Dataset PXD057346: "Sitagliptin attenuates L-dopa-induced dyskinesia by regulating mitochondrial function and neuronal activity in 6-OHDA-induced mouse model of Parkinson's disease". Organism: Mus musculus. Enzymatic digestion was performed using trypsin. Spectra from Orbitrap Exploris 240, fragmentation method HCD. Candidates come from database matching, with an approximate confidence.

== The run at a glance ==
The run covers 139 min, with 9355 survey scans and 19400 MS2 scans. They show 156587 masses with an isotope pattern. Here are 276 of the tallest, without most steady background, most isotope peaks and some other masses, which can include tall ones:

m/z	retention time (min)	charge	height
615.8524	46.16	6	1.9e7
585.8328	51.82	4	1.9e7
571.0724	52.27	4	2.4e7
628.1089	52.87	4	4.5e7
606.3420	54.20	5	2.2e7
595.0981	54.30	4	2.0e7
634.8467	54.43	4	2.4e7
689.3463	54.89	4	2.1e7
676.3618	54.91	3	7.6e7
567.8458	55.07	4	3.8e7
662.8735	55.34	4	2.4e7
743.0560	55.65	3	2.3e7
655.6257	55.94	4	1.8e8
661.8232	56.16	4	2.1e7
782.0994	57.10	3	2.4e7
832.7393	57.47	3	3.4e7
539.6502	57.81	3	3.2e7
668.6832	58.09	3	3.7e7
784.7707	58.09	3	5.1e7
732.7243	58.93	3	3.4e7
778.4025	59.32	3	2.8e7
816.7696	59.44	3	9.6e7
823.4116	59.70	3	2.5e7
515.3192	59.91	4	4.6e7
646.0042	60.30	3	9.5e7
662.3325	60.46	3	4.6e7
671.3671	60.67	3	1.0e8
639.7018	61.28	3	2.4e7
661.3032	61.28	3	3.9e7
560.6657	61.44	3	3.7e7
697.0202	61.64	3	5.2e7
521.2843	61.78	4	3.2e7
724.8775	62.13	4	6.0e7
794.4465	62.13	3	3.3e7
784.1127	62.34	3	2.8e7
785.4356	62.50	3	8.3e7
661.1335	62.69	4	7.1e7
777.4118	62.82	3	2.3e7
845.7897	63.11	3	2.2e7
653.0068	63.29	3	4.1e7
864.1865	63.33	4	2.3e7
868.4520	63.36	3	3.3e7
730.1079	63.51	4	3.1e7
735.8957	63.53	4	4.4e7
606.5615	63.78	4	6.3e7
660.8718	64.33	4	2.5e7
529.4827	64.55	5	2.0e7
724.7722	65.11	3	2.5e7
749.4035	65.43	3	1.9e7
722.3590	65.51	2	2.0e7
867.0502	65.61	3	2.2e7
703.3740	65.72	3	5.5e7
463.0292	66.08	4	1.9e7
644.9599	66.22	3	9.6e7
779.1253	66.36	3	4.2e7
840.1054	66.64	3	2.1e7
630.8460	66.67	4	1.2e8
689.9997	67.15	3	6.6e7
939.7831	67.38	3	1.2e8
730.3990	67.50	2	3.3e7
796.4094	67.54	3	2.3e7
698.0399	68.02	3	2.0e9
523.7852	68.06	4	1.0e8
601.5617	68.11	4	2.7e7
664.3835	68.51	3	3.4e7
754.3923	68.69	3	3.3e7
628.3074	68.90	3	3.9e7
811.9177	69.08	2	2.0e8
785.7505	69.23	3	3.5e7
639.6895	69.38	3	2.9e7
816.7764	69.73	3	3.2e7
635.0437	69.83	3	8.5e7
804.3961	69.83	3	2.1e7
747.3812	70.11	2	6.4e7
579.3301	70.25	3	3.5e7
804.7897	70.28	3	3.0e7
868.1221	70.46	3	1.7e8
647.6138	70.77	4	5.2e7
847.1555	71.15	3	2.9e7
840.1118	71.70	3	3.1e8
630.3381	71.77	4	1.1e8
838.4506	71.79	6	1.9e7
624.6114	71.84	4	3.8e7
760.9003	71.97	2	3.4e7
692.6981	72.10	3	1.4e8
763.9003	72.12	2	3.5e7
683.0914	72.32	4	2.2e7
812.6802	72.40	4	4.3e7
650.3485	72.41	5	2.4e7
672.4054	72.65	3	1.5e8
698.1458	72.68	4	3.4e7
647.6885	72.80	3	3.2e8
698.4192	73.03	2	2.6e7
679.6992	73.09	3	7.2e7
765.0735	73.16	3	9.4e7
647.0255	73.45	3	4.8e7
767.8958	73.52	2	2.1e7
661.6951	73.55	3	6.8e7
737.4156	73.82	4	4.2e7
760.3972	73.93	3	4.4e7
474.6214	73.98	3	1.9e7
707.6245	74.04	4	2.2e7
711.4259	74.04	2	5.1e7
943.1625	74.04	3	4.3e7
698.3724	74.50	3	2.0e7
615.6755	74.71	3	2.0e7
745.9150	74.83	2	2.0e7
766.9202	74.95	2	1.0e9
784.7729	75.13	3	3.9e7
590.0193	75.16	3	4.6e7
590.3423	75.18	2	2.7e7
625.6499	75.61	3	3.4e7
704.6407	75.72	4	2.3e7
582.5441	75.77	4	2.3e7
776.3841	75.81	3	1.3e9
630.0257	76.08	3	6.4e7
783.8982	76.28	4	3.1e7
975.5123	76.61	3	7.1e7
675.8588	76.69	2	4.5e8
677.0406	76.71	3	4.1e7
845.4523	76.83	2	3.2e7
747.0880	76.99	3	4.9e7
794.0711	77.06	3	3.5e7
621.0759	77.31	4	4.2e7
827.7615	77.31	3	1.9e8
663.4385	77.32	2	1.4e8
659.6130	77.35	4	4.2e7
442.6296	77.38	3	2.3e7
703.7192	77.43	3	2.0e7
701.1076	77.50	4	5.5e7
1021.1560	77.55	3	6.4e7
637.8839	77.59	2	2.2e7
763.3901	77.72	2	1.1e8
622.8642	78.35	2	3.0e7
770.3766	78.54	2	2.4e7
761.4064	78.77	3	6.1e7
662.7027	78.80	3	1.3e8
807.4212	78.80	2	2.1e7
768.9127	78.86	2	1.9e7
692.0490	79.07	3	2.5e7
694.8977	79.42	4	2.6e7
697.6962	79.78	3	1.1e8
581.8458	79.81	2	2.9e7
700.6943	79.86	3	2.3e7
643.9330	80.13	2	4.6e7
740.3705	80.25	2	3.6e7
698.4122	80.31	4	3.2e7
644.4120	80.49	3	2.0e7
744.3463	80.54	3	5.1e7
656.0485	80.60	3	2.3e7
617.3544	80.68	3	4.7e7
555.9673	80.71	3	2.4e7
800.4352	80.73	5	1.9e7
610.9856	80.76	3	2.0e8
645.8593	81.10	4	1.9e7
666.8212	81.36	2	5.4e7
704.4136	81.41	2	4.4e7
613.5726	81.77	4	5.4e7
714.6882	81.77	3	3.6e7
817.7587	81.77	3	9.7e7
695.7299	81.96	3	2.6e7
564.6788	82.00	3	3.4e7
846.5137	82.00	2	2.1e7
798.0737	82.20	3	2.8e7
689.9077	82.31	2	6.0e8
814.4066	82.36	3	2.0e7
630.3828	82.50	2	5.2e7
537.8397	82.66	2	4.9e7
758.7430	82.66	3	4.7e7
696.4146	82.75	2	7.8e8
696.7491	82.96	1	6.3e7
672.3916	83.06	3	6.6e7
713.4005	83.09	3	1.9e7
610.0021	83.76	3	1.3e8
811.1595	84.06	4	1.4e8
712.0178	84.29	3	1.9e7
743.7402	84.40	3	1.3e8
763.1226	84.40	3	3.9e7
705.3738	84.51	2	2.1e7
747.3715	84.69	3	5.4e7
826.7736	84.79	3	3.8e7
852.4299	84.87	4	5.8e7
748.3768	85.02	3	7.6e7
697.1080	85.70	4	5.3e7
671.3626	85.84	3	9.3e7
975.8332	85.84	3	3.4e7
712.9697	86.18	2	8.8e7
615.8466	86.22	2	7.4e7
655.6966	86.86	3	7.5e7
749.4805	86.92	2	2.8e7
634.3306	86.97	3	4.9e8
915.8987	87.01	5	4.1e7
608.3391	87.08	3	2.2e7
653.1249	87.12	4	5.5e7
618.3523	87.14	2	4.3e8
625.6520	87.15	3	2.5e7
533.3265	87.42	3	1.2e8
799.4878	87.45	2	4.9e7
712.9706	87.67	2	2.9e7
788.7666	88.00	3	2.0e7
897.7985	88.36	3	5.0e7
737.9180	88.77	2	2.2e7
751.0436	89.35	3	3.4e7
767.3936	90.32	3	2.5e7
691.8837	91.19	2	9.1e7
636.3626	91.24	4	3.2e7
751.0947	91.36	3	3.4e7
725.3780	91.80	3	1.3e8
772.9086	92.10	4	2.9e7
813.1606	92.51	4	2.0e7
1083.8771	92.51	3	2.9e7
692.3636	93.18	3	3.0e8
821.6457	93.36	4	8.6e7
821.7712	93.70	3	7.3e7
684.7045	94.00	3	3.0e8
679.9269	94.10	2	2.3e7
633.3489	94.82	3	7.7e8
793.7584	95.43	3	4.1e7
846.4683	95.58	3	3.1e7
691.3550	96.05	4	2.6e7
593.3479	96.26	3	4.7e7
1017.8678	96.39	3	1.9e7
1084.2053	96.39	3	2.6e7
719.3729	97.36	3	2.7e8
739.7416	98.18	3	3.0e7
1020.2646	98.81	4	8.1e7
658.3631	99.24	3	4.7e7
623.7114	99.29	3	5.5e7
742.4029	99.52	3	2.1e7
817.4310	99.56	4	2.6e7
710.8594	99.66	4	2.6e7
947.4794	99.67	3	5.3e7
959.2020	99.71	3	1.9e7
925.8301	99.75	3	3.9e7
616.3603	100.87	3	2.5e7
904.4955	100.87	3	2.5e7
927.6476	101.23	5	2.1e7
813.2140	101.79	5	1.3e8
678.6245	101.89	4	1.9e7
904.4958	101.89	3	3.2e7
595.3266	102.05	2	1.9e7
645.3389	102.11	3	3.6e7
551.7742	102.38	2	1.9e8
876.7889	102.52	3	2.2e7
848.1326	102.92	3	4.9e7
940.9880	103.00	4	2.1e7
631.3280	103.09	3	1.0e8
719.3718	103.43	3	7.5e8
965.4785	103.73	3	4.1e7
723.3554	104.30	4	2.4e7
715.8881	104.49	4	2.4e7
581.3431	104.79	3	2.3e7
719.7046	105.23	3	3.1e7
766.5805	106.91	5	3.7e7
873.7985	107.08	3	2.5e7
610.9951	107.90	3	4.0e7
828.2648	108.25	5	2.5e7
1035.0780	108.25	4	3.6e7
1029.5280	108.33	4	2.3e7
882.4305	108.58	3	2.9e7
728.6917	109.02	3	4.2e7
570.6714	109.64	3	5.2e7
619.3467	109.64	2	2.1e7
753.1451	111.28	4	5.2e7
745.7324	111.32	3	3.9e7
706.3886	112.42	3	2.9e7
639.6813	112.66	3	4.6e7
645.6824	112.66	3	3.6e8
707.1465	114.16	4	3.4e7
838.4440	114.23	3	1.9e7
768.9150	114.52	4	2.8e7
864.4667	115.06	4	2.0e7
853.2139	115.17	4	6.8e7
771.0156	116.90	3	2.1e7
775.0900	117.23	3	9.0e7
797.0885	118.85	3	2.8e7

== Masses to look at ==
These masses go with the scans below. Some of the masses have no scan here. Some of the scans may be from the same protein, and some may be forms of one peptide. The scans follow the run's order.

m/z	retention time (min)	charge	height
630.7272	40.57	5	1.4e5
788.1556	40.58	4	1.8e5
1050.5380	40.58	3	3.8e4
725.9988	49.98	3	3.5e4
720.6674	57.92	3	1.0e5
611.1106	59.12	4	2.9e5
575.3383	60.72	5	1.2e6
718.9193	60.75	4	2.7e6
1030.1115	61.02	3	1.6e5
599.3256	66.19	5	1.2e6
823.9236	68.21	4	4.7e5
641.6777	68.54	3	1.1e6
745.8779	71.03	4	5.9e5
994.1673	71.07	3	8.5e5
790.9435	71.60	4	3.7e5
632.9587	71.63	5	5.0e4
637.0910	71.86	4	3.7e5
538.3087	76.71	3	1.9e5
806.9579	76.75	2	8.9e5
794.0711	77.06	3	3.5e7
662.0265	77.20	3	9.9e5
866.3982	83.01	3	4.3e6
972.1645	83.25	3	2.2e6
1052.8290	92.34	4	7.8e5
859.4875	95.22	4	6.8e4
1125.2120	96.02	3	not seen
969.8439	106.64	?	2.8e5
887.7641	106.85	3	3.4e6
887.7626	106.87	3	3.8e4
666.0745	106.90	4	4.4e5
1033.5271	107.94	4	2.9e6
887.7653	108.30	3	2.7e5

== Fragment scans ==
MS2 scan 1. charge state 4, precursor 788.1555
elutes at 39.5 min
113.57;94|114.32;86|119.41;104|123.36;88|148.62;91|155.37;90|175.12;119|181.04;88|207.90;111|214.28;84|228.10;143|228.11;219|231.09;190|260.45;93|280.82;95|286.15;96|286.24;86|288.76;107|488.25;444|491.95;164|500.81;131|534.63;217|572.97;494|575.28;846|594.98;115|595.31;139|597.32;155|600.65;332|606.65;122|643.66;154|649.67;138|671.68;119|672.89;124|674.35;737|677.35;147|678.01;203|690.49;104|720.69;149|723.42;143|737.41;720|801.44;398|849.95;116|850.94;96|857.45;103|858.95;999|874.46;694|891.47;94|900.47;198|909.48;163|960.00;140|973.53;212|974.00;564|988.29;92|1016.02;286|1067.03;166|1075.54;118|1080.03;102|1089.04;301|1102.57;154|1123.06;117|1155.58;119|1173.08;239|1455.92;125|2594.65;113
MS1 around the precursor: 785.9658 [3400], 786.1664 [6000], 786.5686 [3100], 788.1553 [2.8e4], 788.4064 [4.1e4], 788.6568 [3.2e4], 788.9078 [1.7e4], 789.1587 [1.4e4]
Best match: [+229.1629]-K[+229.1629]RQEVSGTEQDTETEVSLVSGQQR (99%)
From: Ankyrin-1 (Ank1, Q02357)
Annotated peaks:
y1+	175.12
y4+	488.25
y5+	575.28
y6+	674.35
y8+	874.46
y9+	973.53
y10+	1102.57
b4++	500.81
b8++	672.89
b9++	737.41
b9+++	491.95
b10++	801.44
b10+++	534.63
b11++	858.95
b11+++	572.97
b12++	909.48
b12+++	606.65
b13++	974.00
b13+++	649.67
b15++	1089.04
y2-NH3+	286.15
b11-H2O++	849.95
b12-H2O++	900.47
b15-H2O++	1080.03
b17-H2O++	1173.08
internal TE	231.09

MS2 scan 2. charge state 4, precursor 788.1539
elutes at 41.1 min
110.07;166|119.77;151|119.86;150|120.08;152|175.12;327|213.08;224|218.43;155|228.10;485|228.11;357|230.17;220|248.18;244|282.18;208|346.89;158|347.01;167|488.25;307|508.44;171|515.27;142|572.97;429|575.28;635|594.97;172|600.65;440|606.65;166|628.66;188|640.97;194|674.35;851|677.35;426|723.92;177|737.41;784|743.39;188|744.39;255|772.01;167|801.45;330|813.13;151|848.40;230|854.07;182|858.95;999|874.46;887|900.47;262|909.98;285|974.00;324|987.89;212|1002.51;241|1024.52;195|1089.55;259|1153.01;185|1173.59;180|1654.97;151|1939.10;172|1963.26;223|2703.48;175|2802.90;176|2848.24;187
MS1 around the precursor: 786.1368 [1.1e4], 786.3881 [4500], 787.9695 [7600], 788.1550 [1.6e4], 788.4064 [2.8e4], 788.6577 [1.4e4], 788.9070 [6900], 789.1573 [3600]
Same precursor as scan 1, but 2 min later. Shared peaks include scan 1's b11+++, b12+++, b13++, y1+, y4+, y5+, y6+ and y8+.
Best match: [+229.1629]-K[+229.1629]RQEVSGTEQDTETEVSLVSGQQR (90%)
From: Ankyrin-1 (Ank1, Q02357)
Annotated peaks:
y1+	175.12
y4+	488.25
y5+	575.28
y6+	674.35
y8+	874.46
b9++	737.41
b10++	801.45
b11++	858.95
b11+++	572.97
b12+++	606.65
b13++	974.00
b14++	1024.52
b12-H2O++	900.47
cleaved tag	230.17

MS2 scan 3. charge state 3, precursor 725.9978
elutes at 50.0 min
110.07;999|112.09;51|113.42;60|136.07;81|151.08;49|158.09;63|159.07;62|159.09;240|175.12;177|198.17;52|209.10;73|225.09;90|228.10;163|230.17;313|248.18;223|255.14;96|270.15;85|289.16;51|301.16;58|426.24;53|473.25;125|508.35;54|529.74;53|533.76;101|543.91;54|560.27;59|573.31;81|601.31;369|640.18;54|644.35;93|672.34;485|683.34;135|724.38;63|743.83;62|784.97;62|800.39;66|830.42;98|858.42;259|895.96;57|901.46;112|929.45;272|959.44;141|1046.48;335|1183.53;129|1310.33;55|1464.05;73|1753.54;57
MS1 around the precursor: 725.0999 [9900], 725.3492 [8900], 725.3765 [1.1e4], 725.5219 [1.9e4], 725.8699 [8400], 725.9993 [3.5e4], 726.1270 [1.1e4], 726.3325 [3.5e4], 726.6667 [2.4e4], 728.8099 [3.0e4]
Best match: [+229.1629]-GDAQAWAHSEFGAEAM[+15.9949]PR (90%)
From: G-protein coupled receptor-associated sorting protein 2 (Gprasp2, Q8BUY8)
Annotated peaks:
y1+	175.12
b3+	473.25
b4+	601.31
b5+	672.34
b6+	858.42
b7+	929.45
b8++	533.76
b12++	743.83
y1-NH3+	158.09
y2-NH3+	255.14
y4-CH4SO+	426.24
y7-CH4SO+	683.34
y9-CH4SO+	959.44
y10-CH4SO+	1046.48
y11-CH4SO+	1183.53
a4+	573.31
a5+	644.35
a6+	830.42
a7+	901.46
internal AH	209.10
internal HS	225.09
Imm-H	110.07
Imm-R-NH3	112.09
Imm-W	159.09
cleaved tag	230.17

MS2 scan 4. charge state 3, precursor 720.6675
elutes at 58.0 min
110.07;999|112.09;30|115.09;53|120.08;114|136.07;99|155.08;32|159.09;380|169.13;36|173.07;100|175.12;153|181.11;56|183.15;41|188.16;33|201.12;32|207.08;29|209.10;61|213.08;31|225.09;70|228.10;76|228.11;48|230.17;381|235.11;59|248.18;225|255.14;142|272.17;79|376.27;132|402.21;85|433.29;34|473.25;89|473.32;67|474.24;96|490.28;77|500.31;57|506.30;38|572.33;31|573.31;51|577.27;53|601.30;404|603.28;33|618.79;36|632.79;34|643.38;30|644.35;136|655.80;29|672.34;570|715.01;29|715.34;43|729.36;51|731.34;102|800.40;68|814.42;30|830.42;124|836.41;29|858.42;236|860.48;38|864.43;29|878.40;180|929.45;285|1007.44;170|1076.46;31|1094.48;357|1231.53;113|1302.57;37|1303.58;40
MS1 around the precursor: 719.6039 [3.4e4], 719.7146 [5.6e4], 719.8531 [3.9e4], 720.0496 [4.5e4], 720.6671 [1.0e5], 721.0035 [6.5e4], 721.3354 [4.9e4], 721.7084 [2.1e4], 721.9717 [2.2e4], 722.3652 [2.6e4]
Against scan 3, this peptide measures about 15.99 Da lighter. Recurring here: scan 3's b3+, b4+, b5+, b6+, b7+ and y1+.
Best match: [+229.1629]-GDAQAWAHSEFGAEAMPR (99%)
From: G-protein coupled receptor-associated sorting protein 2 (Gprasp2, Q8BUY8)
Annotated peaks:
y1+	175.12
y2+	272.17
y4+	474.24
y5+	603.28
y7+	731.34
y8+	878.40
y9+	1007.44
y10+	1094.48
y11+	1231.53
y12+	1302.57
b2+	402.21
b3+	473.25
b4+	601.30
b5+	672.34
b6+	858.42
b7+	929.45
b9++	577.27
y2-NH3+	255.14
y10-H2O+	1076.46
b10-H2O++	632.79
a4+	573.31
a5+	644.35
a6+	830.42
internal AH-CO	181.11
internal HS-H2O	207.08
internal AH	209.10
internal HS	225.09
Imm-H	110.07
Imm-R-NH3	112.09
Imm-F	120.08
Imm-W	159.09
cleaved tag	230.17
y12+ isotope	1303.58

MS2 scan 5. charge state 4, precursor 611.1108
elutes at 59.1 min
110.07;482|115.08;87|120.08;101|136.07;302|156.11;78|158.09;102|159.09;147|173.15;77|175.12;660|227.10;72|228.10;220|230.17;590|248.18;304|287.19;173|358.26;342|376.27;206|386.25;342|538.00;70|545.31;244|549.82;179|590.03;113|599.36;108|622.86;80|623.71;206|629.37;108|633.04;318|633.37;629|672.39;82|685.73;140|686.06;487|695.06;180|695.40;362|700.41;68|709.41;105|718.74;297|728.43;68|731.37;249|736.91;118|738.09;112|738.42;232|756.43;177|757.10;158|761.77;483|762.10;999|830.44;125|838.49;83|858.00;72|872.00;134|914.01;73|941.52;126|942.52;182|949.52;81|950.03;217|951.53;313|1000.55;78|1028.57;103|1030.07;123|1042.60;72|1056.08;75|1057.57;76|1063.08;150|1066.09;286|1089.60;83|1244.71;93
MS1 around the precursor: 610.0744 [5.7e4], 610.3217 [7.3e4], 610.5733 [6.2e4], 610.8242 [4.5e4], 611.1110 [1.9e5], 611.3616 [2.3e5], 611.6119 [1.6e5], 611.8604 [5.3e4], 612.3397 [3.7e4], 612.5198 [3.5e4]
Best match: [+229.1629]-GVPEK[+229.1629]EVGK[+229.1629]VGEWAIR (99%)
From: Phospholipid-transporting ATPase ABCA1 (Abca1, P41233)
Annotated peaks:
y1+	175.12
y4+	545.31
y6+	731.37
y7+	830.44
y9+	1244.71
y9++	622.86
y10++	672.39
y11++	736.91
y14+++	686.06
b1+	287.19
b2+	386.25
b6++	549.82
b7++	599.36
b9+++	538.00
b11+++	590.03
b12+++	633.04
b13+++	695.06
b14+++	718.74
b15+++	756.43
y1-NH3+	158.09
a2+	358.26
Imm-W	159.09
cleaved tag	230.17
b12+++ isotope	633.37
b13+++ isotope	695.40

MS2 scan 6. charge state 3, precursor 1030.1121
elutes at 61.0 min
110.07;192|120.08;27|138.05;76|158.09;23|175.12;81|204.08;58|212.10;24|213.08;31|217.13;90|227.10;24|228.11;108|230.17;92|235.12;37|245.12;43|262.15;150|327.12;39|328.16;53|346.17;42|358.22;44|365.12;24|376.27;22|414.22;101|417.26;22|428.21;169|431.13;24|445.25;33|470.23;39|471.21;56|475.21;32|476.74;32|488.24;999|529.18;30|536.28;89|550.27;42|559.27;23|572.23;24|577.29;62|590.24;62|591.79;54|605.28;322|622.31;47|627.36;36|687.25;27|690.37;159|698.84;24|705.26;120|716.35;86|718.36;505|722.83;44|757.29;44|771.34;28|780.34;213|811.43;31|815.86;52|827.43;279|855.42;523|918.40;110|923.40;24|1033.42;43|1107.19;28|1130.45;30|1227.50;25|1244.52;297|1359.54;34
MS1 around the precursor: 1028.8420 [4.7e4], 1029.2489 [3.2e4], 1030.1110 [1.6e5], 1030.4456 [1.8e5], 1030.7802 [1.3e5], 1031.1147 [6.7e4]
Best match: [+229.1629]-QSC[+57.0215]LHPFTEDDAVDPNDSDIDPESR (99%)
From: Phospholipid-transporting ATPase ABCA1 (Abca1, P41233)
Annotated peaks:
y1+	175.12
y2+	262.15
y4+	488.24
y6+	716.35
y8+	918.40
y9+	1033.42
y11+	1244.52
y12+	1359.54
b1+	358.22
b2+	445.25
b3+	605.28
b4+	718.36
b5+	855.42
b5++	428.21
b6++	476.74
b7++	550.27
b10++	722.83
b11++	780.34
b12++	815.86
y1-NH3+	158.09
y4-H2O+	470.23
y4-NH3+	471.21
y10-NH3+	1130.45
y11-NH3+	1227.50
b8-H2O++	591.79
b11-H2O++	771.34
a2+	417.26
a3+	577.29
a4+	690.37
a5+	827.43
internal PN	212.10
internal DP	213.08
internal PF-CO	217.13
internal PE	227.10
internal HP	235.12
internal PF	245.12
internal DPN	327.12
internal PFT-H2O	328.16
internal PFT	346.17
internal EDDA	431.13
internal PFTE	475.21
internal PNDSD	529.18
internal PFTED	590.24
internal PFTEDD	705.26
Imm-H	110.07
Imm-F	120.08
cleaved tag	230.17

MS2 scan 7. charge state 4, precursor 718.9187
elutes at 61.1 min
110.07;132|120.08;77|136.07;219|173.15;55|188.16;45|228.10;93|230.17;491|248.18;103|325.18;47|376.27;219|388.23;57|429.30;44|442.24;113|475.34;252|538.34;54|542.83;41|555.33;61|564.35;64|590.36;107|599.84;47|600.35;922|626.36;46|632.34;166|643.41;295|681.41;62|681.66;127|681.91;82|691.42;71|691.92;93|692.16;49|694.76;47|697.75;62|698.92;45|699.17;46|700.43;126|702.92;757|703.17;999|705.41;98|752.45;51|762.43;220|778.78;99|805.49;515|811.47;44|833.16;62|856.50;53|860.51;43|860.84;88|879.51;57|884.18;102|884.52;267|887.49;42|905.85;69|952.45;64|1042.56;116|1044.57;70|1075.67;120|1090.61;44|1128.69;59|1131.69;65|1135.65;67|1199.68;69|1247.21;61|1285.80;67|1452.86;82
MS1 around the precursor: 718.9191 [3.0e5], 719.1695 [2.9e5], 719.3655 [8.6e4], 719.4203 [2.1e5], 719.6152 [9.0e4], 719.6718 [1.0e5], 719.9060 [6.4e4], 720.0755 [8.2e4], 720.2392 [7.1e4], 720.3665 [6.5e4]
Best match: [+229.1629]-M[+15.9949]EIATK[+229.1629]DPLNPIK[+229.1629]QDVK[+229.1629] (99%)
From: Inorganic pyrophosphatase (Ppa1, Q9D819)
Annotated peaks:
y1+	376.27
y2+	475.34
y3+	590.36
y5+	1075.67
y5++	538.34
y7+	1285.80
y7++	643.41
y8++	700.43
y10++	805.49
y12+++	694.76
b7++	632.34
y8-H2O++	691.42
y8-NH3++	691.92
b2-CH4SO+	442.24
b3-CH4SO+	555.33
b4-CH4SO+	626.36
b7-CH4SO+	1199.68
prec-CH4SO++++	702.92
internal PLN	325.18
internal PIK[+229.1629]QD	811.47
cleaved tag	230.17
prec-CH4SO++++ isotope	703.17

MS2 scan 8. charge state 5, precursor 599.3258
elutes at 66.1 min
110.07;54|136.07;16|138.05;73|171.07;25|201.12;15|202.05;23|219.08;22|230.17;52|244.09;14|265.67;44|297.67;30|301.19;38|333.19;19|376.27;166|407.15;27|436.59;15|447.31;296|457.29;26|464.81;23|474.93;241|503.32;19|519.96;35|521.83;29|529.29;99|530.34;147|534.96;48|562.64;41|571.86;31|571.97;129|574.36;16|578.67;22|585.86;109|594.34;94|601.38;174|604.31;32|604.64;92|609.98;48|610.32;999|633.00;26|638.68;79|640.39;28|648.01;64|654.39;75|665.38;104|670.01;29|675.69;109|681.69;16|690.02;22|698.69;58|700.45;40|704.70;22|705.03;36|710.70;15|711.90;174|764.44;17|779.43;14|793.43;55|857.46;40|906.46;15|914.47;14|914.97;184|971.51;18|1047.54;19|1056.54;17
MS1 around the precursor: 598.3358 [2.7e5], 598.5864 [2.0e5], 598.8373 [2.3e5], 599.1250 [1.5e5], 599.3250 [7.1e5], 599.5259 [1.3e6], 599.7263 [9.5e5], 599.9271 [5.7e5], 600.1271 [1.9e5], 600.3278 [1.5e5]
Best match: [+229.1629]-IK[+229.1629]VENQHDYQDITSVVAM[+15.9949]AK[+229.1629] (99%)
From: Synapsin-3 (Syn3, Q8JZP2)
Annotated peaks:
y1+	376.27
y2+	447.31
y3+	594.34
y3++	297.67
y4+	665.38
y4++	333.19
y5+	764.44
b4++	464.81
b5++	521.83
b6++	585.86
b7++	654.39
b7+++	436.59
b8++	711.90
b8+++	474.93
b9++	793.43
b9+++	529.29
b10++	857.46
b10+++	571.97
b11++	914.97
b11+++	610.32
b12++	971.51
b12+++	648.01
b13+++	681.69
b14+++	710.70
y3-CH4SO+	530.34
y3-CH4SO++	265.67
y4-CH4SO+	601.38
y4-CH4SO++	301.19
y5-CH4SO+	700.45
b11-NH3++	906.46
b14-H2O++	1056.54
internal AM[+15.9949]	219.08
internal EN	244.09
internal DYQ	407.15
Imm-H	110.07
Imm-Y	136.07
cleaved tag	230.17

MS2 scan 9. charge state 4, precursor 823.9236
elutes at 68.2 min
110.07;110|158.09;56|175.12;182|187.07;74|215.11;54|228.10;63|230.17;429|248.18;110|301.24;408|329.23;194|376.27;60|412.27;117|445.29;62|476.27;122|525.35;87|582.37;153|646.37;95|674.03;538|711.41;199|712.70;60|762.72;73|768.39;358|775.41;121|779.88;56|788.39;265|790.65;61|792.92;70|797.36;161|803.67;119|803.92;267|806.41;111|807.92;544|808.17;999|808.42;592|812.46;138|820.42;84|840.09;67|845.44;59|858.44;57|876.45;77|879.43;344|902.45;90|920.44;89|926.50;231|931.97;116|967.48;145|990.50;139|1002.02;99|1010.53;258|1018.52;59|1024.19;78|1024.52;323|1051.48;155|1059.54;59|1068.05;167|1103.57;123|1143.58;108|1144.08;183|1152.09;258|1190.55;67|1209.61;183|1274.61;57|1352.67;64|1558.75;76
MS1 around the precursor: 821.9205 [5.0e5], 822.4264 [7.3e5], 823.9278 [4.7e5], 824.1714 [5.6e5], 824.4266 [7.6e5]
Best match: [+229.1629]-VM[+15.9949]LGETNPADSK[+229.1629]PGTIRGDFC[+57.0215]IQVGR (99%)
From: Nucleoside diphosphate kinase A (Nme1, P15532) (or a close relative)
Annotated peaks:
y1+	175.12
y7+	879.43
y9+	1051.48
y14++	788.39
y16++	1010.53
y16+++	674.03
y17++	1068.05
y18++	1103.57
y19++	1152.09
y19+++	768.39
y20+++	806.41
y21+++	840.09
y23++	1352.67
b1+	329.23
b2+	476.27
b4+	646.37
b5+	775.41
b6+	876.45
b7+	990.50
y1-NH3+	158.09
y2-NH3+	215.11
y10-NH3+	1190.55
y14-NH3+	1558.75
y14-NH3++	779.88
y16-NH3++	1002.02
y17-NH3++	1059.54
y19-NH3++	1143.58
b2-CH4SO+	412.27
b3-CH4SO+	525.35
b4-CH4SO+	582.37
b5-CH4SO+	711.41
b6-CH4SO+	812.46
b6-H2O+	858.44
b7-CH4SO+	926.50
b10-CH4SO+	1209.61
a1+	301.24
prec-CH4SO++++	807.92
cleaved tag	230.17
prec-CH4SO++++ isotope	808.17
prec-CH4SO++++ 2nd isotope	808.42
y19-NH3++ isotope	1144.08

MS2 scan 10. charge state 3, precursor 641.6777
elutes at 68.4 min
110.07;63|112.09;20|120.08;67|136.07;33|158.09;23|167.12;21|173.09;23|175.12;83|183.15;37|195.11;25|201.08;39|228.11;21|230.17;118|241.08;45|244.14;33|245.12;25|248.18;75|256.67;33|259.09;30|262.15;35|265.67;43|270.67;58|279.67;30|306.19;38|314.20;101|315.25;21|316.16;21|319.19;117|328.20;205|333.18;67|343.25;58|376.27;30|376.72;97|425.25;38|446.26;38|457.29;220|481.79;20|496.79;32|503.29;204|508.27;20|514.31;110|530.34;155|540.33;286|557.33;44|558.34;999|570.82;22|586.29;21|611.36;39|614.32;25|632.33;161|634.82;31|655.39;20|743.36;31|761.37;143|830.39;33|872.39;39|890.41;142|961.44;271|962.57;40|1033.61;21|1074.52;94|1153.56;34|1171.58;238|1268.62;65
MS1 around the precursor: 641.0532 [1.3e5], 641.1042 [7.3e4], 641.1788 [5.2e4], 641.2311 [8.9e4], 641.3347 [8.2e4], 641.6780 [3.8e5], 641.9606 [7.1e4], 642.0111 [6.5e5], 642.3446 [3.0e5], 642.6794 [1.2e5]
Best match: [+229.1629]-LNTPPPLAEEEGLASR (99%)
From: Ankyrin-1 (Ank1, Q02357)
Annotated peaks:
y1+	175.12
y2+	262.15
y3+	333.18
y4+	446.26
y5+	503.29
y6+	632.33
y7+	761.37
y8+	890.41
y9+	961.44
y10+	1074.52
y11+	1171.58
y11++	586.29
y12+	1268.62
y12++	634.82
b1+	343.25
b2+	457.29
b3+	558.34
b4+	655.39
b7+	962.57
b8+	1033.61
y1-NH3+	158.09
y2-H2O+	244.14
y2-NH3+	245.12
y3-NH3+	316.16
y6-H2O+	614.32
y7-H2O+	743.36
y8-H2O+	872.39
y11-H2O+	1153.56
b3-H2O+	540.33
a1+	315.25
a3+	530.34
internal PP-CO	167.12
internal AE-CO	173.09
internal PP	195.11
internal AE	201.08
internal EE-H2O	241.08
internal EE	259.09
internal PPLAE	508.27
Imm-R-NH3	112.09
cleaved tag	230.17

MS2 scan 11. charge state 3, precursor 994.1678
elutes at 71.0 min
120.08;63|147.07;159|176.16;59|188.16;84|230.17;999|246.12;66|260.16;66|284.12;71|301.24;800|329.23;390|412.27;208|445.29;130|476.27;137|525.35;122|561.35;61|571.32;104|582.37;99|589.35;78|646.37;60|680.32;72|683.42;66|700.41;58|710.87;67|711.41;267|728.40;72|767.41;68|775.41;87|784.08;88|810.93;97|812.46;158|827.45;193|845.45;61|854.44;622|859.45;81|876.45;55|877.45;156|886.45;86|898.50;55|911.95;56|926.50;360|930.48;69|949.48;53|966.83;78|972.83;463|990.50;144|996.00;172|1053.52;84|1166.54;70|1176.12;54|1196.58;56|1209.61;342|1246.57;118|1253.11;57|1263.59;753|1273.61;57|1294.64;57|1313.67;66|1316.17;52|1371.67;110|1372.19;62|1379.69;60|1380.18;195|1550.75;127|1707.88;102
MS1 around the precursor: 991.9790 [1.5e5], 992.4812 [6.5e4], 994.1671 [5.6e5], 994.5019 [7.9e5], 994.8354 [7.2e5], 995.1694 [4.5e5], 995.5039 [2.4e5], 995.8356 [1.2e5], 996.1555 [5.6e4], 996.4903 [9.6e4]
Against scan 9, the neutral mass is about 312.18 Da lighter. Recurring here: scan 9's b1+, b2+, b4+, b5+, b6+ and b7+. Moved by the same mass, divided by the ion's charge: that scan's y16++ to 854.44 (y13++ here), y17++ to 911.95 (y14++ here), y19++ to 996.00 (y16++ here), y23++ to 1196.58 (y20++ here).
Best match: [+229.1629]-VM[+15.9949]LGETNPADSK[+229.1629]PGTIRGDFC[+57.0215]IQ (99%)
From: Nucleoside diphosphate kinase A (Nme1, P15532) (or a close relative)
Annotated peaks:
y1+	147.07
y2+	260.16
y10+	1166.54
y11+	1263.59
y12++	810.93
y13+	1707.88
y13++	854.44
y14++	911.95
y16++	996.00
y20++	1196.58
y21++	1253.11
b1+	329.23
b2+	476.27
b3+	589.35
b4+	646.37
b5+	775.41
b6+	876.45
b7+	990.50
b10+	1273.61
b12++	859.45
y11-NH3+	1246.57
b2-CH4SO+	412.27
b3-CH4SO+	525.35
b4-CH4SO+	582.37
b5-CH4SO+	711.41
b6-CH4SO+	812.46
b7-CH4SO+	926.50
b10-CH4SO+	1209.61
a1+	301.24
a3+	561.35
prec-CH4SO+++	972.83
internal PAD	284.12
internal SK[+229.1629]	445.29
internal PADSK[+229.1629]	728.40
Imm-F	120.08
cleaved tag	230.17

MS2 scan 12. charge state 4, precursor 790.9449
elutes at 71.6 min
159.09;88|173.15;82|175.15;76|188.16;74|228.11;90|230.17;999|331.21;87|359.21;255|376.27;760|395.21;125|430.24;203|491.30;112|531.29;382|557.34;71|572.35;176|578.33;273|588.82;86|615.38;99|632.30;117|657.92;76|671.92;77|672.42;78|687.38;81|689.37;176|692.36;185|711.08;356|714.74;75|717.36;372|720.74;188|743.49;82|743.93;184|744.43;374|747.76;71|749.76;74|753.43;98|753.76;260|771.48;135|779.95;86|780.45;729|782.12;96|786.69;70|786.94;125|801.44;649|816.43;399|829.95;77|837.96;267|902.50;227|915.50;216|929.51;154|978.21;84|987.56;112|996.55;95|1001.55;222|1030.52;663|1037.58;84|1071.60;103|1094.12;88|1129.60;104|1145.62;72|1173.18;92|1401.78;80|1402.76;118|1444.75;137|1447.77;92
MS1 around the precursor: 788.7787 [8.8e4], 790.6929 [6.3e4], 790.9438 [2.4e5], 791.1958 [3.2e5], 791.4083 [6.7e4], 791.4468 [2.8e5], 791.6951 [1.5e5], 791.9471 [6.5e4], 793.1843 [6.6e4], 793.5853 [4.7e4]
Best match: [+229.1629]-EATWVVDVK[+229.1629]N[+0.9840]GK[+229.1629]GSVLPNSDK[+229.1629] (99%)
From: Sterol carrier protein 2 (Scp2, P32020)
Annotated peaks:
y1+	376.27
y2+	491.30
y3+	578.33
y4+	692.36
y5++	395.21
y6+	902.50
y9+	1145.62
y11++	780.45
y12++	837.96
y14+++	711.08
y20++	1401.78
b1+	359.21
b2+	430.24
b3+	531.29
b4+	717.36
b5+	816.43
b6+	915.50
b7+	1030.52
b8+	1129.60
b9++	743.93
b10++	801.44
b11++	829.95
b14+++	720.74
b15+++	753.76
b14-H2O++	1071.60
a1+	331.21
a4+	689.37
prec-NH3++++	786.69
internal DVK[+229.1629]	572.35
internal DVK[+229.1629]N[+0.9840]	687.38
Imm-W	159.09
cleaved tag	230.17
prec-NH3++++ isotope	786.94

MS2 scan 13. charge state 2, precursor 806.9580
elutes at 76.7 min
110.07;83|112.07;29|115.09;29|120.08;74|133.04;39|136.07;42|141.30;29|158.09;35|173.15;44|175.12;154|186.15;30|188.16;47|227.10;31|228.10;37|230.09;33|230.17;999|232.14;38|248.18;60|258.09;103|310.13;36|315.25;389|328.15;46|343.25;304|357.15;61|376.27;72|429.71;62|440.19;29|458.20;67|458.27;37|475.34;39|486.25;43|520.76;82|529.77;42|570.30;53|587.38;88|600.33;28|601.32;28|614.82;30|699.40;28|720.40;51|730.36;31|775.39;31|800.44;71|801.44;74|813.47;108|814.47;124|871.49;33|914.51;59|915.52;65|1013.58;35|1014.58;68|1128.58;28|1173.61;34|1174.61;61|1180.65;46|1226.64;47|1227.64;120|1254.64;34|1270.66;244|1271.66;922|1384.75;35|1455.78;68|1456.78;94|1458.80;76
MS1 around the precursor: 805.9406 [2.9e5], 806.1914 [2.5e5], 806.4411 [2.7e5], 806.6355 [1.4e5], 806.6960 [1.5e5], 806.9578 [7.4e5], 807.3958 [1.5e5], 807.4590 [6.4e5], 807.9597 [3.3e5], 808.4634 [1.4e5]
Best match: [+229.1629]-IPC[+57.0215]VTPETVVIR (99%)
From: Ankyrin-1 (Ank1, Q02357)
Annotated peaks:
y1+	175.12
y5+	587.38
y7+	813.47
y8+	914.51
y9+	1013.58
y10+	1173.61
y11+	1270.66
b1+	343.25
b3+	600.33
b4+	699.40
b5+	800.44
b9+	1226.64
y1-NH3+	158.09
a1+	315.25
internal TPE-H2O	310.13
internal TPE	328.15
internal PC[+57.0215]V	357.15
internal PC[+57.0215]VT	458.20
Imm-C(cam)	133.04
cleaved tag	230.17
y8+ isotope	915.52

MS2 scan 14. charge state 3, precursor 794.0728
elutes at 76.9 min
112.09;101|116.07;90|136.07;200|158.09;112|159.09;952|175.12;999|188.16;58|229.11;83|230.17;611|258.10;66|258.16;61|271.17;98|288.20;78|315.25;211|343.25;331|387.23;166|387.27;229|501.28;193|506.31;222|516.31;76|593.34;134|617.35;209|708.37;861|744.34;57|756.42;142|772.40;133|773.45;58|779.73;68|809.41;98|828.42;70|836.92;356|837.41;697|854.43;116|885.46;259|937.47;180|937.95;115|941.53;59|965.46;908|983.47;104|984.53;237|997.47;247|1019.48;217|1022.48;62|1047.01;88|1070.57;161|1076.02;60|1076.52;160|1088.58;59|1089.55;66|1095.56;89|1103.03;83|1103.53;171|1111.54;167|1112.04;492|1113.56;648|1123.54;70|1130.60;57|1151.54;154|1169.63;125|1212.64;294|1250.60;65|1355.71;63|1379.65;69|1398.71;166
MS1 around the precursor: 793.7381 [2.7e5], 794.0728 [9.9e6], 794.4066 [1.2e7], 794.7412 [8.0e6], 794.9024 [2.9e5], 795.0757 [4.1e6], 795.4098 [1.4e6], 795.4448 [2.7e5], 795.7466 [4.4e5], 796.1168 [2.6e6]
Best match: [+229.1629]-LYSDEQWVEVERTEVLR (99%)
From: Copine-6 (Cpne6, Q9Z140)
Annotated peaks:
y1+	175.12
y2+	288.20
y3+	387.27
y4+	516.31
y5+	617.35
y6+	773.45
y6++	387.23
y8++	501.28
y9+	1130.60
y12++	772.40
y13++	836.92
y15++	937.95
y16++	1019.48
b1+	343.25
b2+	506.31
b3+	593.34
b4+	708.37
b5+	837.41
b6+	965.46
b7+	1151.54
b8+	1250.60
b9+	1379.65
b14++	997.47
b15++	1047.01
y1-NH3+	158.09
y2-NH3+	271.17
y6-NH3+	756.42
y7-NH3+	885.46
y8-NH3+	984.53
y9-NH3+	1113.56
y10-NH3+	1212.64
y11-NH3+	1398.71
y13-NH3++	828.42
a1+	315.25
a5+	809.41
a6+	937.47
a7+	1123.54
internal VE	229.11
internal EQ	258.10
Imm-R-NH3	112.09
Imm-Y	136.07
Imm-W	159.09
cleaved tag	230.17

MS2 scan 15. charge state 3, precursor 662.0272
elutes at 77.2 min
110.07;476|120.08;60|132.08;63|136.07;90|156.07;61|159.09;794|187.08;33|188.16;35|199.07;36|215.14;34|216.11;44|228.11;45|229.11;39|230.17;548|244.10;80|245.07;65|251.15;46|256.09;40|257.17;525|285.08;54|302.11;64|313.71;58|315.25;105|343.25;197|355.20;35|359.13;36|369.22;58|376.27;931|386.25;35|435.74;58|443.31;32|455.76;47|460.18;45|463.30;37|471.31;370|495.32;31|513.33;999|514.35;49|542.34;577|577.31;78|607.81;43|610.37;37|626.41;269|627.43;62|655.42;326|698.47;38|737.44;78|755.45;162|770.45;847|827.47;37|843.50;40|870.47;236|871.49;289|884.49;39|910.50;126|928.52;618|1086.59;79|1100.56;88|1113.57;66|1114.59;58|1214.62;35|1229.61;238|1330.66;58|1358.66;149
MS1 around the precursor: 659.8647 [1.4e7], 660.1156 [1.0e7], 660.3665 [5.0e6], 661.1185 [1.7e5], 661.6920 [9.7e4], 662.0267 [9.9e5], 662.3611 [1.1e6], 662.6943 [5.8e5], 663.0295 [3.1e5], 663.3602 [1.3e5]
Best match: [+229.1629]-LQALDTGWNELHK[+229.1629] with an M+1 precursor (90%)
From: Spectrin beta chain, non-erythrocytic 1 (Sptbn1, Q62261)
Annotated peaks:
y1+	376.27
y2+	513.33
y2++	257.17
y3+	626.41
y3++	313.71
y4+	755.45
b1+	343.25
b2+	471.31
b3+	542.34
b4+	655.42
b5+	770.45
b6+	871.49
b7+	928.52
b8+	1114.59
y2-H2O+	495.32
y4-H2O+	737.44
y4-H2O++	369.22
b7-H2O+	910.50
a1+	315.25
a2+	443.31
a3+	514.35
a4+	627.43
a6+	843.50
a8+	1086.59
internal GW-CO	216.11
internal LD	229.11
internal GW	244.10
internal LH	251.15
internal DTGW	460.18
Imm-H	110.07
Imm-W	159.09
cleaved tag	230.17

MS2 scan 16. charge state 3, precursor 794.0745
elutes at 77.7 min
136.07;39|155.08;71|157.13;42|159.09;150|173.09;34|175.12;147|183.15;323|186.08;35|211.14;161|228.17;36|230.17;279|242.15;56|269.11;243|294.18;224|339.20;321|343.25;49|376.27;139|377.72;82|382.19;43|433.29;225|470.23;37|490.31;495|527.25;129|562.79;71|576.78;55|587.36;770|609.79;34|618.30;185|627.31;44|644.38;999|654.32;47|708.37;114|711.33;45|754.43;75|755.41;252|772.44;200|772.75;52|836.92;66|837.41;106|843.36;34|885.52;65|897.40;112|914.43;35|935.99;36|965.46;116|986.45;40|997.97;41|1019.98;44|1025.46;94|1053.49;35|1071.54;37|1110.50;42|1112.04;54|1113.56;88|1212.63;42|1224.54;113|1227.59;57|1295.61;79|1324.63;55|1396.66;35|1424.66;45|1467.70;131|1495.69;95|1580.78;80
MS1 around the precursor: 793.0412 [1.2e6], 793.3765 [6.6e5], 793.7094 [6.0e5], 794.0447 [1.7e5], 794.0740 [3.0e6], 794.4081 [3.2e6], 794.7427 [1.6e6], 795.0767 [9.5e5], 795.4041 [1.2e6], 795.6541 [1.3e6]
The same precursor as scan 14. The peaks in common include scan 14's b1+, b4+, b5+, b6+, y1+ and y13++.
Best match: [+229.1629]-LYSDEQWVEVERTEVLR (90%)
From: Copine-6 (Cpne6, Q9Z140)
Annotated peaks:
y1+	175.12
y13++	836.92
b1+	343.25
b4+	708.37
b5+	837.41
b6+	965.46
y10-NH3+	1212.63
Imm-Y	136.07
Imm-W	159.09
cleaved tag	230.17

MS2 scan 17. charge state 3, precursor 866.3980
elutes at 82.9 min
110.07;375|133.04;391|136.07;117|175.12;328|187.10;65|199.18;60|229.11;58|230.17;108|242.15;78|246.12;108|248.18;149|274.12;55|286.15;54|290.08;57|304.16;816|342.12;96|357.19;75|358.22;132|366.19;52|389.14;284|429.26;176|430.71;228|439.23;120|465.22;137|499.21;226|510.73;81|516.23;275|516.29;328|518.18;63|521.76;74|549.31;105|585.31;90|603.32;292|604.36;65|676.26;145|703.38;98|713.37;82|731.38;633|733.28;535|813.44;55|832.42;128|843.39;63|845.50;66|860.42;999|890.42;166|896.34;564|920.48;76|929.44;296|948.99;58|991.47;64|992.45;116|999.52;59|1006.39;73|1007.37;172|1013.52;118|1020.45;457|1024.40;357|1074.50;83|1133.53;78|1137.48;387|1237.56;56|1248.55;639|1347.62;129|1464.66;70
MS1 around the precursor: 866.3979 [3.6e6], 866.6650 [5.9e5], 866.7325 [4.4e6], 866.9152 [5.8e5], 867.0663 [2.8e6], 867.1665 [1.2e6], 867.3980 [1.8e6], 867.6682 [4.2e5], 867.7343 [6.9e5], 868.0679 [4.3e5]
Best match: [+229.1629]-QASSQEC[+57.0215]IDVLLQYGC[+57.0215]PDER (99%)
From: Arf-GAP with GTPase, ANK repeat and PH domain-containing protein 1 (Agap1, Q8BXK8)
Annotated peaks:
y1+	175.12
y2+	304.16
y4+	516.23
y5+	676.26
y6+	733.28
y7+	896.34
y8+	1024.40
y9+	1137.48
y12+	1464.66
b1+	358.22
b2+	429.26
b3+	516.29
b4+	603.32
b5+	731.38
b6+	860.42
b7+	1020.45
b8+	1133.53
b9+	1248.55
b10+	1347.62
y2-H2O+	286.15
y4-NH3+	499.21
y8-H2O+	1006.39
y8-NH3+	1007.37
b4-H2O+	585.31
b5-H2O+	713.37
b6-NH3+	843.39
a5+	703.38
a6+	832.42
a7+	992.45
internal ID	229.11
internal LQ	242.15
internal C[+57.0215]I-CO	246.12
internal C[+57.0215]I	274.12
internal EC[+57.0215]	290.08
internal PDE	342.12
internal C[+57.0215]ID	389.14
internal EC[+57.0215]ID	518.18
Imm-C(cam)	133.04
Imm-Y	136.07
cleaved tag	230.17

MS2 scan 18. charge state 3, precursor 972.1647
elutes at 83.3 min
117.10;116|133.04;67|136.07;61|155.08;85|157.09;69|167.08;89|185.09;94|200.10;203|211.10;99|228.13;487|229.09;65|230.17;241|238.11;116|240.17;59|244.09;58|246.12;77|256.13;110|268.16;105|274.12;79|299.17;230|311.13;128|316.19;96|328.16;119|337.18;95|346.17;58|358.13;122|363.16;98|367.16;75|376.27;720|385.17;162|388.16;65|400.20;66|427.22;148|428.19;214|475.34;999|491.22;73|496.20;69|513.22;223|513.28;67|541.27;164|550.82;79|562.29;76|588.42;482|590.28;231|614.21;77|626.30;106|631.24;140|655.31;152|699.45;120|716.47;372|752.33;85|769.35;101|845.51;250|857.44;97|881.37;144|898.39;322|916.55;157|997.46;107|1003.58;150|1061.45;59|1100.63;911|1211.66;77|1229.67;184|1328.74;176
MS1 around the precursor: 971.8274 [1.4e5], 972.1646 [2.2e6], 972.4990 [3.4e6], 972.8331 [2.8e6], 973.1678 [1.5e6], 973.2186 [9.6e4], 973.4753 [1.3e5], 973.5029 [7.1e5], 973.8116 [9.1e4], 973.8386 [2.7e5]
Best match: VQAQYPGIC[+57.0215]INNEVVEPSAEQIVK[+229.1629] (99%)
From: Histamine N-methyltransferase (Hnmt, Q91VF2)
Annotated peaks:
y1+	376.27
y2+	475.34
y3+	588.42
y4+	716.47
y5+	845.51
y6+	916.55
y7+	1003.58
y8+	1100.63
y8++	550.82
y9+	1229.67
y10+	1328.74
b2+	228.13
b3+	299.17
b4+	427.22
b5+	590.28
b8+	857.44
y4-NH3+	699.45
y9-H2O+	1211.66
b2-NH3+	211.10
a5+	562.29
internal PG	155.08
internal PS-CO	157.09
internal PS-H2O	167.08
internal PS	185.09
internal QA	200.10
internal NN	229.09
internal PSA-H2O	238.11
internal NE	244.09
internal IC[+57.0215]-CO	246.12
internal PSA	256.13
internal PGI	268.16
internal IC[+57.0215]	274.12
internal QAQ	328.16
internal NNE	358.13
internal AQY	363.16
internal EPSA	385.17
internal C[+57.0215]IN	388.16
internal PGIC[+57.0215]	428.19
internal QAQY	491.22
internal PSAEQ	513.22
internal PGIC[+57.0215]I	541.27
internal PSAEQI	626.30
internal PGIC[+57.0215]IN	655.31
Imm-C(cam)	133.04
Imm-Y	136.07
cleaved tag	230.17

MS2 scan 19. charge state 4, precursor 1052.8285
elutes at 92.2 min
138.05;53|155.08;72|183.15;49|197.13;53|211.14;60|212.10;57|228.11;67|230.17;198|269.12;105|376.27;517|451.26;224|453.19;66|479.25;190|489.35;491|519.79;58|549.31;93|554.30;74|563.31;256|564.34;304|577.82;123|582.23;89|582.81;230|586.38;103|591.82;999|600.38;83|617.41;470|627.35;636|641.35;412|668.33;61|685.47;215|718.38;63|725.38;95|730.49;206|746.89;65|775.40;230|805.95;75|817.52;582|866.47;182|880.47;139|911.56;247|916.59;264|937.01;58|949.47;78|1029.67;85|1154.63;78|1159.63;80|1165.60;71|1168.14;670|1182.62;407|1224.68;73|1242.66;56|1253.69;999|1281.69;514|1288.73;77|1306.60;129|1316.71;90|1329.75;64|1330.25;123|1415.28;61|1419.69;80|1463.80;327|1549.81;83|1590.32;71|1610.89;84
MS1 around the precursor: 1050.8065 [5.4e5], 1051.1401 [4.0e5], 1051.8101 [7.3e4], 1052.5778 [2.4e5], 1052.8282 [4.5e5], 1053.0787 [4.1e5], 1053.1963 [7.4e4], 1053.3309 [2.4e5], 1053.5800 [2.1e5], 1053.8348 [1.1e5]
Best match: [+229.1629]-RLSPPGGSGSGVPGGGPLLPTAGRELPPEEELVSLQLK[+229.1629] with an M+1 precursor (99%)
From: Neuroligin-2 (Nlgn2, Q69ZK9)
Annotated peaks:
y1+	376.27
y2+	489.35
y3+	617.41
y4+	730.49
y5+	817.52
y6+	916.59
y7+	1029.67
y12+	1610.89
y12++	805.95
y19++	1168.14
y20++	1224.68
y22++	1329.75
y25++	1415.28
y26++	1463.80
b3+	586.38
b9++	519.79
b10++	563.31
b11+	1182.62
b11++	591.82
b12+	1281.69
b12++	641.35
b14++	718.38
b15++	746.89
b16+	1549.81
b16++	775.40
b18++	880.47
b19++	937.01
b25++	1242.66
b26+++	866.47
y3-NH3+	600.38
y19-NH3++	1159.63
b10-H2O++	554.30
b11-NH3+	1165.60
b11-H2O++	582.81
a11+	1154.63
a12+	1253.69
internal PG	155.08
internal PL-CO	183.15
internal VP	197.13
internal PL	211.14
internal PGG	212.10
internal PGGG	269.12
internal PPEE	453.19
internal PGGGPL	479.25
internal PPEEE	582.23
cleaved tag	230.17
y22++ isotope	1330.25

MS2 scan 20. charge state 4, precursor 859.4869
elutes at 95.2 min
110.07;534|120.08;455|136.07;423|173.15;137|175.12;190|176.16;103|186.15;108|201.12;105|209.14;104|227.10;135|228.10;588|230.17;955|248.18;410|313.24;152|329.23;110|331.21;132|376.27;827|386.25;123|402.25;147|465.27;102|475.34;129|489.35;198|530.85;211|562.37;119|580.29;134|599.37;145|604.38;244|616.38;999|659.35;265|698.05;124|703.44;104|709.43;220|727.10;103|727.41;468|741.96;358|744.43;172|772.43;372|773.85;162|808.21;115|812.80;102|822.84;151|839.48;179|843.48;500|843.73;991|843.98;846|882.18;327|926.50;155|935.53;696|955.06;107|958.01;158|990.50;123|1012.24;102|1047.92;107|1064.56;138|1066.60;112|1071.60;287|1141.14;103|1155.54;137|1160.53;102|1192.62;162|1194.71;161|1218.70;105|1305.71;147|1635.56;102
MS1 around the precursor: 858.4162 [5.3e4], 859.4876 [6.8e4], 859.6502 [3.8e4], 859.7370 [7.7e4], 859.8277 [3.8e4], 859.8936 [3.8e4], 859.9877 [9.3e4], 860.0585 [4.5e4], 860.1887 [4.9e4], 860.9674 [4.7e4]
Best match: [+229.1629]-TAPLDLK[+229.1629]AEIM[+15.9949]K[+229.1629]DLQEPEFSVK[+229.1629] (99%)
From: Histamine N-methyltransferase (Hnmt, Q91VF2)
Annotated peaks:
y1+	376.27
y2+	475.34
y3+	562.37
y4+	709.43
y6+	935.53
y7+	1064.56
y8+	1192.62
y9+	1305.71
b1+	331.21
b2+	402.25
b5+	727.41
b7++	599.37
prec-CH4SO++++	843.48
Imm-F	120.08
cleaved tag	230.17
prec-CH4SO++++ isotope	843.73
prec-CH4SO++++ 2nd isotope	843.98

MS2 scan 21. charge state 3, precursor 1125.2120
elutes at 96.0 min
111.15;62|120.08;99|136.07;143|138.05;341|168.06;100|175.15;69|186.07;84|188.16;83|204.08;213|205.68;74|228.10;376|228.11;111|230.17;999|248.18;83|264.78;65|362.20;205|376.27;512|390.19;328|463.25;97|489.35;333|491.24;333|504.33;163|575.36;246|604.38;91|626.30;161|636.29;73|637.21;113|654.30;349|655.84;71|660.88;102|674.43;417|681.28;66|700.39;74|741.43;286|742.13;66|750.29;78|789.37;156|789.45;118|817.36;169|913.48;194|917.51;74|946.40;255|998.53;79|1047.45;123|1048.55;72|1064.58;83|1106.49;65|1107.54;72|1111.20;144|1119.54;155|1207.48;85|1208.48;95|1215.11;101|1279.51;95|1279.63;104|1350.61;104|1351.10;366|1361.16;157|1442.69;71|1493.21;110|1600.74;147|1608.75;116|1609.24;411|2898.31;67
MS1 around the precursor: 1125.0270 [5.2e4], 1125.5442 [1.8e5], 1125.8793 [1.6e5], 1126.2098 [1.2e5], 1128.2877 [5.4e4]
Best match: [+229.1629]-C[+57.0215]TYYETC[+57.0215]ATYGLNVERVFQDVAQK[+229.1629] (99%)
From: Arf-GAP with GTPase, ANK repeat and PH domain-containing protein 1 (Agap1, Q8BXK8) (or a close relative)
Annotated peaks:
y1+	376.27
y2+	504.33
y3+	575.36
y4+	674.43
y5+	789.45
y6+	917.51
y7+	1064.58
y16++	1048.55
b1+	390.19
b2+	491.24
b3+	654.30
b4+	817.36
b5+	946.40
b6+	1047.45
b7+	1207.48
b20++	1350.61
b3-H2O+	636.29
a1+	362.20
a2+	463.25
a3+	626.30
a4+	789.37
prec-NH3+++	1119.54
Imm-F	120.08
Imm-Y	136.07
cleaved tag	230.17
b7+ isotope	1208.48

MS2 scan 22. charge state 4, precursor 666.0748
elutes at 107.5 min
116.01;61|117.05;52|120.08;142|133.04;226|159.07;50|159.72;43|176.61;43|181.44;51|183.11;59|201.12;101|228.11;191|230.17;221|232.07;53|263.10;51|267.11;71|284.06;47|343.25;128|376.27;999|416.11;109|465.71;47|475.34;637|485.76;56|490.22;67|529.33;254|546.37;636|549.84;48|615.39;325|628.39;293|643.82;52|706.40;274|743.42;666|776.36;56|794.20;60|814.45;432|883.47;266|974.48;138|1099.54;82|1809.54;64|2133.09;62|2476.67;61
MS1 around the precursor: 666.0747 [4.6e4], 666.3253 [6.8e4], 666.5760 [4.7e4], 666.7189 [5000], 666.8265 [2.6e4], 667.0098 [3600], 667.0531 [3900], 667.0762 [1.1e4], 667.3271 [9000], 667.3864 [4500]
Best match: [+229.1629]-LWVDSC[+57.0215]SEM[+15.9949]FGGLDIC[+57.0215]AVK[+229.1629] (90%)
From: Synapsin-3 (Syn3, Q8JZP2)
Annotated peaks:
y1+	376.27
y2+	475.34
y3+	546.37
y4+	706.40
b1+	343.25
b2+	529.33
b3+	628.39
b4+	743.42
internal C[+57.0215]A	232.07
Imm-F	120.08
Imm-C(cam)	133.04
cleaved tag	230.17

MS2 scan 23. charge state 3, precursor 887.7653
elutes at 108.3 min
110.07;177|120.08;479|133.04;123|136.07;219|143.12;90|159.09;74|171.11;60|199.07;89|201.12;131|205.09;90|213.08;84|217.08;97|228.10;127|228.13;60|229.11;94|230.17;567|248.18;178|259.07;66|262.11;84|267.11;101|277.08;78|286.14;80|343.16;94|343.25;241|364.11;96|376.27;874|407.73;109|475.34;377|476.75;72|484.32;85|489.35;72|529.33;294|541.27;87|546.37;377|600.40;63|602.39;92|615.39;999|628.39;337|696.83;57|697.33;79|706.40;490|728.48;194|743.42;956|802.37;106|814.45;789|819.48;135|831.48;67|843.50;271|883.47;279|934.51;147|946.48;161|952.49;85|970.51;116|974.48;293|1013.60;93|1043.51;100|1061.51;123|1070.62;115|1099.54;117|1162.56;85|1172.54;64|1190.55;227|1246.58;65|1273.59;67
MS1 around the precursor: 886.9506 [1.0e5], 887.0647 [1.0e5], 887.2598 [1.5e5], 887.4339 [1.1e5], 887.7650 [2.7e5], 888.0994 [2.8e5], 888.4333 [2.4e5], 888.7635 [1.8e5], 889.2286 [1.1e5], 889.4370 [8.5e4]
Same neutral mass as scan 22, at another charge. The peaks in common include that scan's b1+, b2+, b3+, b4+, y1+, y2+, y3+ and y4+.
Best match: [+229.1629]-LWVDSC[+57.0215]SEM[+15.9949]FGGLDIC[+57.0215]AVK[+229.1629] (99%)
From: Synapsin-3 (Syn3, Q8JZP2)
Annotated peaks:
y1+	376.27
y2+	475.34
y3+	546.37
y4+	706.40
y5+	819.48
y6+	934.51
b1+	343.25
b2+	529.33
b3+	628.39
b4+	743.42
a3+	600.40
internal GGL	228.13
internal FGG	262.11
internal GLD	286.14
internal GGLD	343.16
internal SEM[+15.9949]	364.11
Imm-F	120.08
Imm-C(cam)	133.04
Imm-W	159.09
cleaved tag	230.17

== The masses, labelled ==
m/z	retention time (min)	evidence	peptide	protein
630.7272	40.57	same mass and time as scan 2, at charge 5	[+229.1629]-K[+229.1629]RQEVSGTEQDTETEVSLVSGQQR	Ank1
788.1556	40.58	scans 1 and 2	[+229.1629]-K[+229.1629]RQEVSGTEQDTETEVSLVSGQQR	Ank1
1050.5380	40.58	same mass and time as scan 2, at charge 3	[+229.1629]-K[+229.1629]RQEVSGTEQDTETEVSLVSGQQR	Ank1
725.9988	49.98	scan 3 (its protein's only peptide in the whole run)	[+229.1629]-GDAQAWAHSEFGAEAM[+15.9949]PR	Gprasp2 (rests on one peptide)
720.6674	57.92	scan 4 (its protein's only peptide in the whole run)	[+229.1629]-GDAQAWAHSEFGAEAMPR	Gprasp2 (rests on one peptide)
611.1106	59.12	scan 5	[+229.1629]-GVPEK[+229.1629]EVGK[+229.1629]VGEWAIR	Abca1
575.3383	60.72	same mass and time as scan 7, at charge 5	[+229.1629]-M[+15.9949]EIATK[+229.1629]DPLNPIK[+229.1629]QDVK[+229.1629]	Ppa1
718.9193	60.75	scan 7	[+229.1629]-M[+15.9949]EIATK[+229.1629]DPLNPIK[+229.1629]QDVK[+229.1629]	Ppa1
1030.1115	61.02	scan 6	[+229.1629]-QSC[+57.0215]LHPFTEDDAVDPNDSDIDPESR	Abca1
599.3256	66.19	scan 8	[+229.1629]-IK[+229.1629]VENQHDYQDITSVVAM[+15.9949]AK[+229.1629]	Syn3
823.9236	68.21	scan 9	[+229.1629]-VM[+15.9949]LGETNPADSK[+229.1629]PGTIRGDFC[+57.0215]IQVGR	Nme1 (or a close relative)
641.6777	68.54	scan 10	[+229.1629]-LNTPPPLAEEEGLASR	Ank1
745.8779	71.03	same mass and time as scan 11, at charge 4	[+229.1629]-VM[+15.9949]LGETNPADSK[+229.1629]PGTIRGDFC[+57.0215]IQ	Nme1 (or a close relative)
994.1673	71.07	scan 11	[+229.1629]-VM[+15.9949]LGETNPADSK[+229.1629]PGTIRGDFC[+57.0215]IQ	Nme1 (or a close relative)
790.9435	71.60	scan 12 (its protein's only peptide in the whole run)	[+229.1629]-EATWVVDVK[+229.1629]N[+0.9840]GK[+229.1629]GSVLPNSDK[+229.1629]	Scp2 (rests on one peptide)
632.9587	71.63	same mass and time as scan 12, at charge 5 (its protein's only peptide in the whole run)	[+229.1629]-EATWVVDVK[+229.1629]N[+0.9840]GK[+229.1629]GSVLPNSDK[+229.1629]	Scp2 (rests on one peptide)
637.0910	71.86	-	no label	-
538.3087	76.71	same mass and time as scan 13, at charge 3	[+229.1629]-IPC[+57.0215]VTPETVVIR	Ank1
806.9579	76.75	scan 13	[+229.1629]-IPC[+57.0215]VTPETVVIR	Ank1
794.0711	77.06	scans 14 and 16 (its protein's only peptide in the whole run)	[+229.1629]-LYSDEQWVEVERTEVLR	Cpne6 (rests on one peptide)
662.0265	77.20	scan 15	[+229.1629]-LQALDTGWNELHK[+229.1629] with an M+1 precursor	Sptbn1
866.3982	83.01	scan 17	[+229.1629]-QASSQEC[+57.0215]IDVLLQYGC[+57.0215]PDER	Agap1
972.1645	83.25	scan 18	VQAQYPGIC[+57.0215]INNEVVEPSAEQIVK[+229.1629]	Hnmt
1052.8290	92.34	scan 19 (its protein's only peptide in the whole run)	[+229.1629]-RLSPPGGSGSGVPGGGPLLPTAGRELPPEEELVSLQLK[+229.1629] with an M+1 precursor	Nlgn2 (rests on one peptide)
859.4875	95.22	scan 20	[+229.1629]-TAPLDLK[+229.1629]AEIM[+15.9949]K[+229.1629]DLQEPEFSVK[+229.1629]	Hnmt
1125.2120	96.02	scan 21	[+229.1629]-C[+57.0215]TYYETC[+57.0215]ATYGLNVERVFQDVAQK[+229.1629]	Agap1 (or a close relative)
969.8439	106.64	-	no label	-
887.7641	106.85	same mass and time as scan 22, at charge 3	[+229.1629]-LWVDSC[+57.0215]SEM[+15.9949]FGGLDIC[+57.0215]AVK[+229.1629]	Syn3
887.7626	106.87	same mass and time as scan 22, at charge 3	[+229.1629]-LWVDSC[+57.0215]SEM[+15.9949]FGGLDIC[+57.0215]AVK[+229.1629]	Syn3
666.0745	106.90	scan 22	[+229.1629]-LWVDSC[+57.0215]SEM[+15.9949]FGGLDIC[+57.0215]AVK[+229.1629]	Syn3
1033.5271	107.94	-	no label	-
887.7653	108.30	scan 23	[+229.1629]-LWVDSC[+57.0215]SEM[+15.9949]FGGLDIC[+57.0215]AVK[+229.1629]	Syn3

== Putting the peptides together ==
- Scans 1, 2, 10 and 13: 3 peptides of Ankyrin-1 (Ank1, Q02357). These scans cover residues 858-869, 955-970 and 1644-1667 of its 1862 residues.
- Scans 5 and 6: 2 peptides of Phospholipid-transporting ATPase ABCA1 (Abca1, P41233). These scans cover residues 1279-1303 and 2015-2030 of its 2261 residues.
- Scans 8, 22 and 23: 2 peptides of Synapsin-3 (Syn3, Q8JZP2). These scans cover residues 258-277 and 333-351 of its 579 residues.
- Scans 9 and 11: 2 peptides of Nucleoside diphosphate kinase A (Nme1, P15532). These scans cover residues 89-114 of its 152 residues. Each could also come from a close relative.
- Scans 17 and 21: 2 peptides of Arf-GAP with GTPase, ANK repeat and PH domain-containing protein 1 (Agap1, Q8BXK8). These scans cover residues 205-228 and 811-830 of its 857 residues. 1 of the peptides could also come from a close relative.
- Scans 18 and 20: 2 peptides of Histamine N-methyltransferase (Hnmt, Q91VF2). These scans cover residues 74-97 and 254-275 of its 295 residues.